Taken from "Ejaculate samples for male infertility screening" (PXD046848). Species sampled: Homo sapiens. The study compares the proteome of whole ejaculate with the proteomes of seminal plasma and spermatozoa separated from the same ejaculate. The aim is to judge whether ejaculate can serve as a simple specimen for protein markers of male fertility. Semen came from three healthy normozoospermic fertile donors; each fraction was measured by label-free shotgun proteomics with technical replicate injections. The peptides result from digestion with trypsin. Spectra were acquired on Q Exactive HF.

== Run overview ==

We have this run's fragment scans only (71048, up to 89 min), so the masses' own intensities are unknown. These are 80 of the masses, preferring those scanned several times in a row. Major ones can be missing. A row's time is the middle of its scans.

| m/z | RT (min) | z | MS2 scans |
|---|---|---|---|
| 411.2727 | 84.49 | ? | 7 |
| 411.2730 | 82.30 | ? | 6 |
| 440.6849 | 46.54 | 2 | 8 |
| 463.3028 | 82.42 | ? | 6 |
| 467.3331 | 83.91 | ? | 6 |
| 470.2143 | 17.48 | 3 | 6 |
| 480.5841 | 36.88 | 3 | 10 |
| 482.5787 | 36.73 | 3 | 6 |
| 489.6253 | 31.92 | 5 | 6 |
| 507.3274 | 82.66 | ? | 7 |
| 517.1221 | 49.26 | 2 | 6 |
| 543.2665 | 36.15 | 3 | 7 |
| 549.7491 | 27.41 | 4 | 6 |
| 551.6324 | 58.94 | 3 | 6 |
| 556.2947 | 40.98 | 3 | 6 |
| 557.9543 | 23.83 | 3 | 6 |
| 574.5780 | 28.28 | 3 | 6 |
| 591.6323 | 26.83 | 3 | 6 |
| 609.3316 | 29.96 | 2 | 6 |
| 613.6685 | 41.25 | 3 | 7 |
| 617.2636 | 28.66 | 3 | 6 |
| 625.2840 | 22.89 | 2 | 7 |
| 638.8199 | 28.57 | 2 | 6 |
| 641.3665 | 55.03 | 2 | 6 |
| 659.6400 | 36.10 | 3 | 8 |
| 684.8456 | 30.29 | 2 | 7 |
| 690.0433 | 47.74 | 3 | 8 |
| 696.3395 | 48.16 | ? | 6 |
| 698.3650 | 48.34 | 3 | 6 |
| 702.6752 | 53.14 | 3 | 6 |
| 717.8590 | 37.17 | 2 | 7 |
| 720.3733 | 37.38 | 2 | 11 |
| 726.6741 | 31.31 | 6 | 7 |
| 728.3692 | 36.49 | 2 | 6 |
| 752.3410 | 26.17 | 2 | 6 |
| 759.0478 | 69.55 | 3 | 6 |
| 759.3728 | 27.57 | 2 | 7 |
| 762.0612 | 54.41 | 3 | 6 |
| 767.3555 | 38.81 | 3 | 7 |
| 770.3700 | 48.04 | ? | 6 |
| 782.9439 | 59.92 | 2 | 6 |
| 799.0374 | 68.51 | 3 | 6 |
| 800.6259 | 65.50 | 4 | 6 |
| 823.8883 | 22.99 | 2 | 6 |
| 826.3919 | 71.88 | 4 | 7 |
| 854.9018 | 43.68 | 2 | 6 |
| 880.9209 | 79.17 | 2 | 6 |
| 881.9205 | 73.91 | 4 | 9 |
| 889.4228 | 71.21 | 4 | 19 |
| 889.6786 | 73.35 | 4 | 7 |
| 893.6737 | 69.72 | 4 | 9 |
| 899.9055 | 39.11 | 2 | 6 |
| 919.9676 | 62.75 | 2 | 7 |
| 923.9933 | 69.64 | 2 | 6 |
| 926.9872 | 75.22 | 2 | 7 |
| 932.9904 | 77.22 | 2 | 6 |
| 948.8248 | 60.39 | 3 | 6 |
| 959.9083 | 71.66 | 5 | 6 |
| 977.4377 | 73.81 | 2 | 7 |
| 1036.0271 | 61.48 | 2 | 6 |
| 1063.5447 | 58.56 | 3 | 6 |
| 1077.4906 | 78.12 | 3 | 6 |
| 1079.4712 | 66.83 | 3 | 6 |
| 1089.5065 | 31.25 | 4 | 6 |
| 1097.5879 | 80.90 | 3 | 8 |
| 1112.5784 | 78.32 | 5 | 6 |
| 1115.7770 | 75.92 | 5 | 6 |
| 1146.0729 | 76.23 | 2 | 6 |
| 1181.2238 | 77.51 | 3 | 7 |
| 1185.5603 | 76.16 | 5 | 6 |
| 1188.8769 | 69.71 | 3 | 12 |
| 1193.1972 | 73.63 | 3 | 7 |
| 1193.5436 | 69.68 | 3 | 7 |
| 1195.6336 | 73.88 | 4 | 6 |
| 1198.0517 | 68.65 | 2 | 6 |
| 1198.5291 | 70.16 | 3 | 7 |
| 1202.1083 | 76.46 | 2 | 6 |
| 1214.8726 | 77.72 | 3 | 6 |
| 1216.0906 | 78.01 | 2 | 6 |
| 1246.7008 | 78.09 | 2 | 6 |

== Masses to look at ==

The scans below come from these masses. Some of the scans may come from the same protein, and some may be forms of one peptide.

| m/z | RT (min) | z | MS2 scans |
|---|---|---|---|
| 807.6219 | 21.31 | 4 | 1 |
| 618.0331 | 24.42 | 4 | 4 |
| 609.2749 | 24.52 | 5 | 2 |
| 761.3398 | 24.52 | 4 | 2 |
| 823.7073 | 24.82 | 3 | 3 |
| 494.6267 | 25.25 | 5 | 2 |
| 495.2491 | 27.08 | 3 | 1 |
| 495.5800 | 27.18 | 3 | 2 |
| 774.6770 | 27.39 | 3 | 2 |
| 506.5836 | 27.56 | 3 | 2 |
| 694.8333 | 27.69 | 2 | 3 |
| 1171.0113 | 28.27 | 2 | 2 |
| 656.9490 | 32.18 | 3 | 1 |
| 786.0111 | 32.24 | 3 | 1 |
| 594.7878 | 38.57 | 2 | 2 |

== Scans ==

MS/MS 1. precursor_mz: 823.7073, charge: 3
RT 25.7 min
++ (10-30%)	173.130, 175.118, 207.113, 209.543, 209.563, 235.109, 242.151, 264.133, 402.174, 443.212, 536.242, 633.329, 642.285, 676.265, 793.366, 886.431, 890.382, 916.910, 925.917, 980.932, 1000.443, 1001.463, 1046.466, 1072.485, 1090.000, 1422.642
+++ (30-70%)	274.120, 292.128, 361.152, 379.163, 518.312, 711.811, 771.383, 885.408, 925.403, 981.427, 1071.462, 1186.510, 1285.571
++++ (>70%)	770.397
First choice: GSFSIQYTYHVDAN(+0.98)DHDQSRK (confident)
Annotated peaks: int(SF-28) (207.113), int(SF) (235.109), int(IQ) (242.151), a3 (264.133), b3-18 (274.120), b3 (292.128), b4-18 (361.152), b4 (379.163), int(TYH) (402.174), y7^2 (443.212), y4 (518.312), y9^2 (536.242), y5 (633.329), y12^2 (711.811), y6 (770.397), y13^2 (793.366), y7 (885.408), y15-17^2 (916.910), y15^2 (925.403), y16-17^2 (980.932), y16-17^2+i (981.427), y8 (1000.443), y9 (1071.462), y10 (1186.510), y11 (1285.571), y12 (1422.642)

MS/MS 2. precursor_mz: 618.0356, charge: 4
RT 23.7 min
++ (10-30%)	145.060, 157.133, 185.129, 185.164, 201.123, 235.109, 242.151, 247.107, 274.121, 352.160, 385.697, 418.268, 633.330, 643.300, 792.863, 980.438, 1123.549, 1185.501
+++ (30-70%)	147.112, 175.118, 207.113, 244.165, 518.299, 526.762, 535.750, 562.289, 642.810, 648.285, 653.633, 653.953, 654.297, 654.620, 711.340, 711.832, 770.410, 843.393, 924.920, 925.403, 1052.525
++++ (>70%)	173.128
First choice: GSFSIQYTYHVDANDHDQSRK selected as M+1 (probable)
Annotated peaks: b2 (145.060), y1 (147.112), b3-18 (274.121), int(HVD) (352.160), y6^2 (385.697), y4 (518.299), y9^2 (535.750), y5 (633.330), y11^2 (642.810), y12^2 (711.340), y13^2 (792.863), y14^2 (843.393), y15^2 (924.920), y16-17^2 (980.438), y10 (1185.501)

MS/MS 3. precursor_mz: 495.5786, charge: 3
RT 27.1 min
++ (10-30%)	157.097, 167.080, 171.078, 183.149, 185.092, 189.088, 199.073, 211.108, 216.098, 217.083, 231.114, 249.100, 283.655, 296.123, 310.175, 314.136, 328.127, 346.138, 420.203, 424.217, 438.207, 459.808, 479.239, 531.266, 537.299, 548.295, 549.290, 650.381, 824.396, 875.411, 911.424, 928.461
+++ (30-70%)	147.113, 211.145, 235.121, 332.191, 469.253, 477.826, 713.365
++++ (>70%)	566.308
First choice: LPSEFSQ(-17.03)FPHGQK (likely)
Annotated peaks: y1 (147.113), int(PS-28) (157.097), int(PS-18) (167.080), a2 (183.149), int(PS) (185.092), int(SE-28) (189.088), int(SQ(-17.03)) (199.073), b2 (211.145), int(SE) (217.083), y5^2 (283.655), int(PSE-18) (296.123), int(PSE) (314.136), int(FSQ(-17.03)-18) (328.127), y3 (332.191), int(FSQ(-17.03)) (346.138), y4 (469.253), y5 (566.308), y6 (713.365), y7 (824.396), y8 (911.424)

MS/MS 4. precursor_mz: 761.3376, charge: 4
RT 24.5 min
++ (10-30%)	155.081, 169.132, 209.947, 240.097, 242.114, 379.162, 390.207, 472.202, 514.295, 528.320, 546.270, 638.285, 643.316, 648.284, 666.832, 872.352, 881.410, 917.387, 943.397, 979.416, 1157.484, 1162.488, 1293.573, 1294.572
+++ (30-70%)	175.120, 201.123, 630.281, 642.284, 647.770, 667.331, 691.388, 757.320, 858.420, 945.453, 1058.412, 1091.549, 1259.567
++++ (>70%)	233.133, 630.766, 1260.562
First choice: QQTESKGSFSIQYTYHVDAN(+0.98)DHDQSR (probable)
Annotated peaks: y1 (175.120), b2-17 (240.097), y6^2 (379.162), y3 (390.207), y8^2 (472.202), y5 (642.284), y11^2 (647.770), y6 (757.320), y7 (872.352), y8 (943.397), y9 (1058.412), y10 (1157.484), y20-17^2 (1162.488), b22-18^2 (1260.562)

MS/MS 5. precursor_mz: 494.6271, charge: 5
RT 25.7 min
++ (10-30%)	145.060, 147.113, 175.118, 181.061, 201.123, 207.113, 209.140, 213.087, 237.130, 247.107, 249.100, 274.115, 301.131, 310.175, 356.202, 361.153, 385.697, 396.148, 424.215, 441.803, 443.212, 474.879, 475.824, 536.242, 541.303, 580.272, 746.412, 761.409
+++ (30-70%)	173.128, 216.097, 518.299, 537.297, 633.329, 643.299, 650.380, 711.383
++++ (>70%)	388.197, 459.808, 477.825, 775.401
Same neutral mass as scan 1, in a different charge state and at about the same time. Shared peaks include scan 1's y4, y5, y7^2 and y9^2.
First choice: GSFSIQYTYHVDAN(+0.98)DHDQSRK (probable)
Annotated peaks: b2 (145.060), y1 (147.113), b3-18 (274.115), b4-18 (361.153), y6^2 (385.697), y7^2 (443.212), y12^3 (474.879), y4 (518.299), y9^2 (536.242), y5 (633.329), y11^2 (643.299)

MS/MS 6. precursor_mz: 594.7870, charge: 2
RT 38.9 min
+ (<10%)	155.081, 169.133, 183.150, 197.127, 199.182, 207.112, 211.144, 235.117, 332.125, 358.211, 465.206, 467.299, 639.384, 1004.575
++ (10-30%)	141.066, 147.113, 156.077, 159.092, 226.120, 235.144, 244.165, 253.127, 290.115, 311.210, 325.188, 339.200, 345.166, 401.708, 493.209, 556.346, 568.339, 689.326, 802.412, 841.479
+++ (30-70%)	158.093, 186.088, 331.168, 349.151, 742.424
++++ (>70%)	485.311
First choice: LPSEFSQFPH (possible)
Annotated peaks: y1 (156.077), a2 (183.150), b2 (211.144), y2 (253.127)

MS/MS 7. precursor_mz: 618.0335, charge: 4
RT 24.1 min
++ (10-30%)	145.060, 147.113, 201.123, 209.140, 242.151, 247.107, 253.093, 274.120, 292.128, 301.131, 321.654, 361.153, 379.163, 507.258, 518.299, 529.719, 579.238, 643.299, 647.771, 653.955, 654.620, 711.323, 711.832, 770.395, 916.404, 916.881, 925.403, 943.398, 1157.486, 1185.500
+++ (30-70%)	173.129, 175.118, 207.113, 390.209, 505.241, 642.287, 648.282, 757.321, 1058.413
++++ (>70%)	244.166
Same neutral mass as scan 1, in a different charge state, but 2 min earlier. Shared peaks include that scan's b3, b4, y4, y6 and y15^2.
First choice: GSFSIQYTYHVDAN(+0.98)DHDQSRK (likely) or GSFSIQYTYHVDANDHDQSRK selected as M+1 (unlikely)
Annotated peaks, assuming the first: b2 (145.060), y1 (147.113), b3-18 (274.120), b3 (292.128), b4-18 (361.153), b4 (379.163), y4 (518.299), y11^2 (643.299), y12^2 (711.832), y6 (770.395), y15-18^2 (916.404), y15-17^2 (916.881), y15^2 (925.403)

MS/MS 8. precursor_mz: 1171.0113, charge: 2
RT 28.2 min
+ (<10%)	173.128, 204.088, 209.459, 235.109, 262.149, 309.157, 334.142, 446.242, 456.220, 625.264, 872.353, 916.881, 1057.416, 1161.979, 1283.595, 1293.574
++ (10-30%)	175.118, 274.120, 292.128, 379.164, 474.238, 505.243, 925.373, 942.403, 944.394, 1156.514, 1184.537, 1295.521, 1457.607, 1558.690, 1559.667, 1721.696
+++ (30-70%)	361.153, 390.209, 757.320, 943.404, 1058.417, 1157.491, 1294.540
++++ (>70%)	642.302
Compared with scan 1, the neutral mass is about 128.09 Da lighter. Recurring here: that scan's b3 and b4. Moved by the same mass: that scan's y5 to 505.243 (y4 here), y6 to 642.302 (y5 here), y7 to 757.320 (y6 here), y8 to 872.353 (y7 here), y10 to 1058.417 (y9 here).
First choice: GSFSIQYTYHVDAN(+0.98)DHDQSR (probable)
Annotated peaks: y1 (175.118), int(SF) (235.109), y2 (262.149), b3-18 (274.120), b3 (292.128), b4-18 (361.153), b4 (379.164), y3 (390.209), b5-18 (474.238), y4 (505.243), y5-17 (625.264), y5 (642.302), y6 (757.320), y7 (872.353), y15-17^2 (916.881), y15^2 (925.373), y8 (943.404), y9 (1058.417), y10 (1157.491), b10 (1184.537), b11 (1283.595), y11 (1294.540), y12 (1457.607), y14 (1721.696)

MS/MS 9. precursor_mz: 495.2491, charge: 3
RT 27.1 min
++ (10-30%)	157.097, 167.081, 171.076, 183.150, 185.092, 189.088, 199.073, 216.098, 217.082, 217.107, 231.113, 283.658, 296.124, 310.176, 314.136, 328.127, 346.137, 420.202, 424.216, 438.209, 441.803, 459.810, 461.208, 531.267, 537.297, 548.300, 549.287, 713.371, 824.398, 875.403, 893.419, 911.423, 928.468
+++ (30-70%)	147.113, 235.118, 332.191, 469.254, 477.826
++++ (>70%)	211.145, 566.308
First choice: LPS(-18.01)EFSQFPHGQK (possible) or LPSE(-18.01)FSQFPHGQK (possible)
Annotated peaks, assuming the first: y1 (147.113), int(PS(-18.01)) (167.081), int(S(-18.01)E-28) (171.076), a2 (183.150), int(S(-18.01)E) (199.073), b2 (211.145), int(SQ) (216.098), int(PH) (235.118), y5^2 (283.658), int(PS(-18.01)E) (296.124), y3 (332.191), int(PHGQ) (420.202), y4 (469.254), y5-17 (549.287), y5 (566.308), y6 (713.371), y7-17 (824.398), y8 (928.468)

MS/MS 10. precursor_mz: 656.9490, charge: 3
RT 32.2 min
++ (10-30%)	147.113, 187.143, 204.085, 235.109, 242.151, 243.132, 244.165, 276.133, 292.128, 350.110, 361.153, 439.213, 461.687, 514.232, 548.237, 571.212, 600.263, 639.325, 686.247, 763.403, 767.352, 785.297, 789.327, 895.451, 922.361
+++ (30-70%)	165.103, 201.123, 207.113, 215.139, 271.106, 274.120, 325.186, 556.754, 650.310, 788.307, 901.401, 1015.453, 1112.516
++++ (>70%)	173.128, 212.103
Relative to scan 8, this peptide measures about 372.18 Da lighter. The peaks in common include that scan's b3. Moved by the same mass: that scan's y8 to 571.212 (y5 here), y9 to 686.247 (y6 here), y10 to 785.297 (y7 here), y11 to 922.361 (y8 here).
First choice: GSFSIQYTYHVDANDHD (probable)
Annotated peaks: y2 (271.106), b3-18 (274.120), b3 (292.128), b4-18 (361.153), y8^2 (461.687), y5 (571.212), y6 (686.247), y7 (785.297), y8 (922.361)

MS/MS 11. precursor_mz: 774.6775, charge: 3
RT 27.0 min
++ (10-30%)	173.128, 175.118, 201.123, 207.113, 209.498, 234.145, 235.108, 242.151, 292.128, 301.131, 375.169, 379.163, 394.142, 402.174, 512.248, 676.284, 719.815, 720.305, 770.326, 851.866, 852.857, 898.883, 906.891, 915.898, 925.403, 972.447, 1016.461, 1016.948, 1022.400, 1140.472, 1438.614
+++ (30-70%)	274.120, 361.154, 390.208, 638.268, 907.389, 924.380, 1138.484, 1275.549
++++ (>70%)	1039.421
First choice: GSFSIQYTYHVDAND(-18.01)HDQSR (possible) or GSFSIQYTYHVDANDHD(-18.01)QSR (possible) or GSFSIQYTYHVDANDHDQS(-18.01)R (unlikely)
Annotated peaks, assuming the first: int(SI-28) (173.128), y1 (175.118), int(SI) (201.123), int(SF-28) (207.113), int(SF) (235.108), int(IQ) (242.151), b3-18 (274.120), b3 (292.128), int(YH) (301.131), b4-18 (361.154), b4 (379.163), y3 (390.208), y11^2 (638.268), y12^2 (719.815), y13^2 (770.326), y14^2 (851.866), y15-18^2 (906.891), y15-17^2 (907.389), y15^2 (915.898), y8 (924.380), y16^2 (972.447), y9-17 (1022.400), y9 (1039.421), y10 (1138.484), y11 (1275.549), y12 (1438.614)

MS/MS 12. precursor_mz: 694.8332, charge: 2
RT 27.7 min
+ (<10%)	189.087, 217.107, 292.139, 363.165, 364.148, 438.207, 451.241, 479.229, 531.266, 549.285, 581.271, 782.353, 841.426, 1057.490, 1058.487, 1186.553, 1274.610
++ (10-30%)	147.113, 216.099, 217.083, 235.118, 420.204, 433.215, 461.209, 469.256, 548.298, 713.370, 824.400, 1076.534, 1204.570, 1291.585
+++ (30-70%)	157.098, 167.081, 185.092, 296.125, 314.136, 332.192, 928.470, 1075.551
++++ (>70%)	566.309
First choice: PSEFSQFPHGQK (confident)
Annotated peaks: y1 (147.113), a2 (157.098), b2-18 (167.081), b2 (185.092), int(SE-28) (189.087), int(SQ) (216.099), int(SE) (217.083), int(PH) (235.118), int(PHG) (292.139), b3-18 (296.125), b3 (314.136), y3 (332.192), int(FSQ) (363.165), int(PHGQ) (420.204), y4-18 (451.241), b4 (461.209), y4 (469.256), y5-17 (549.285), y5 (566.309), y6 (713.370), y7-17 (824.400), y7 (841.426), y8 (928.470), b9 (1057.490), y9-17 (1058.487), y9 (1075.551), y10-18 (1186.553), y10 (1204.570), y11 (1291.585)

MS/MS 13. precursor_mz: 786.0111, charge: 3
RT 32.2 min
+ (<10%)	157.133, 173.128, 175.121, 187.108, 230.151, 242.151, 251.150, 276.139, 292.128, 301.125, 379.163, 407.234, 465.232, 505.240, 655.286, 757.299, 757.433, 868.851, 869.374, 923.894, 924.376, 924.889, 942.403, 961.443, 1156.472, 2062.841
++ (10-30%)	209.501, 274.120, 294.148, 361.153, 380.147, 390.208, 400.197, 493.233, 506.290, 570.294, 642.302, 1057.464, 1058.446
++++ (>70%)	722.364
First choice: GSFSIQYTYH(+15.99)VDANDHDQSR (unlikely)
Annotated peaks: y1 (175.121), b3-18 (274.120), b3 (292.128), b4-18 (361.153), b4 (379.163), y3 (390.208), y4 (505.240), y5 (642.302), y11^2 (655.286), y14^2 (868.851), y15-18^2 (923.894), y8-18 (924.376), y8 (942.403)

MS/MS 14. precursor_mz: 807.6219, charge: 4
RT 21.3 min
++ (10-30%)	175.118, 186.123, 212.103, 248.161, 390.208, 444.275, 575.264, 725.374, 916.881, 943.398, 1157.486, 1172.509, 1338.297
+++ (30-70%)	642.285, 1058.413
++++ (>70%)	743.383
Against scan 4, the neutral mass is about 185.14 Da heavier. Recurring here: that scan's y1, y3, y5, y8, y9 and y10.
First choice: GKQQTESKGSFSIQYTYHVDAN(+0.98)DHDQSR (likely)
Annotated peaks: y1 (175.118), b2 (186.123), y3 (390.208), y5 (642.285), y15-17^2 (916.881), y8 (943.398), y9 (1058.413), y10 (1157.486)

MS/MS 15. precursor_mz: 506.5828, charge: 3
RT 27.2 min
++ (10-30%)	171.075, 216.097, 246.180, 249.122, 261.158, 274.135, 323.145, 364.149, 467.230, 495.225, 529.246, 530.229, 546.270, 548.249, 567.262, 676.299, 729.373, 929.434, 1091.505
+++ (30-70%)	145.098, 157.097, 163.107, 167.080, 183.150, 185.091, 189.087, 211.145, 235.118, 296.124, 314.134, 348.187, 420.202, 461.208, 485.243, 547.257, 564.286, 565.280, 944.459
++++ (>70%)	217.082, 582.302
First choice: no reliable match

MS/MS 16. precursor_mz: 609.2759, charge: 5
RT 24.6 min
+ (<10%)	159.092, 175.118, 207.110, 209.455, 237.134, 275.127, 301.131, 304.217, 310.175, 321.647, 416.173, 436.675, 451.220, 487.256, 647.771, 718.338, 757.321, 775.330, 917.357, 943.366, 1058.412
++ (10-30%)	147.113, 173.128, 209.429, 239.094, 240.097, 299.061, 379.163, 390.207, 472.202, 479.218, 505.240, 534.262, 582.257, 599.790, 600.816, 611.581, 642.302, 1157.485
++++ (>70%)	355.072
Same neutral mass as scan 4, in a different charge state and at about the same time. The peaks in common include that scan's y1, y3, y6, y6^2, y8^2, y9, y10 and y11^2.
First choice: QQTESKGSFSIQYTYHVDAN(+0.98)DHDQSR (probable)
Annotated peaks: y1 (175.118), b2-17 (240.097), y5^2 (321.647), y6^2 (379.163), y3 (390.207), y7^2 (436.675), y8^2 (472.202), y4 (505.240), y5 (642.302), y11^2 (647.771), y6 (757.321), y9 (1058.412), y10 (1157.485)

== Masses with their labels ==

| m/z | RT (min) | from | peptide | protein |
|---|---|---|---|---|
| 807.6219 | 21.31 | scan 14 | GKQQTESKGSFSIQYTYHVDAN(+0.98)DHDQSR (uncertain) | SEMG1, if the peptide is right |
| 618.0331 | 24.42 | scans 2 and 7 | GSFSIQYTYHVDANDHDQSRK selected as M+1 | SEMG1 |
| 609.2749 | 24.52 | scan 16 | QQTESKGSFSIQYTYHVDAN(+0.98)DHDQSR | SEMG1 |
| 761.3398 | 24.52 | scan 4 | QQTESKGSFSIQYTYHVDAN(+0.98)DHDQSR | SEMG1 |
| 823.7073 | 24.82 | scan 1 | GSFSIQYTYHVDAN(+0.98)DHDQSRK | SEMG1 |
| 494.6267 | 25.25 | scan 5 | GSFSIQYTYHVDAN(+0.98)DHDQSRK | SEMG1 |
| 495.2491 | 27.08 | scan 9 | LPS(-18.01)EFSQFPHGQK (site uncertain) | SEMG1 |
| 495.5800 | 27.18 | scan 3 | LPSEFSQ(-17.03)FPHGQK (uncertain) | SEMG1, if the peptide is right |
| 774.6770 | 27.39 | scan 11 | GSFSIQYTYHVDAND(-18.01)HDQSR (site uncertain) | SEMG1 |
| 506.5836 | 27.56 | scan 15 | not assigned | - |
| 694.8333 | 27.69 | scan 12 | PSEFSQFPHGQK | SEMG1 |
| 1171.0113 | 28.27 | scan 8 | GSFSIQYTYHVDAN(+0.98)DHDQSR | SEMG1 |
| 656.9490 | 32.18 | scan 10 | GSFSIQYTYHVDANDHD | SEMG1 |
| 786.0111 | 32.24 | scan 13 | GSFSIQYTYH(+15.99)VDANDHDQSR (only a guess) | SEMG1, if the peptide is right |
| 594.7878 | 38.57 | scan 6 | LPSEFSQFPH (only a guess) | SEMG1, if the peptide is right |

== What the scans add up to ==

- Scans 1, 2, 4, 5, 8, 9, 10, 11, 12 and 16: 6 peptides of Semenogelin-1 (SEMG1, P04279). These scans cover residues 32-44 and 55-81 of its 462 residues. Scans 3, 6, 7, 13 and 14 may belong here too.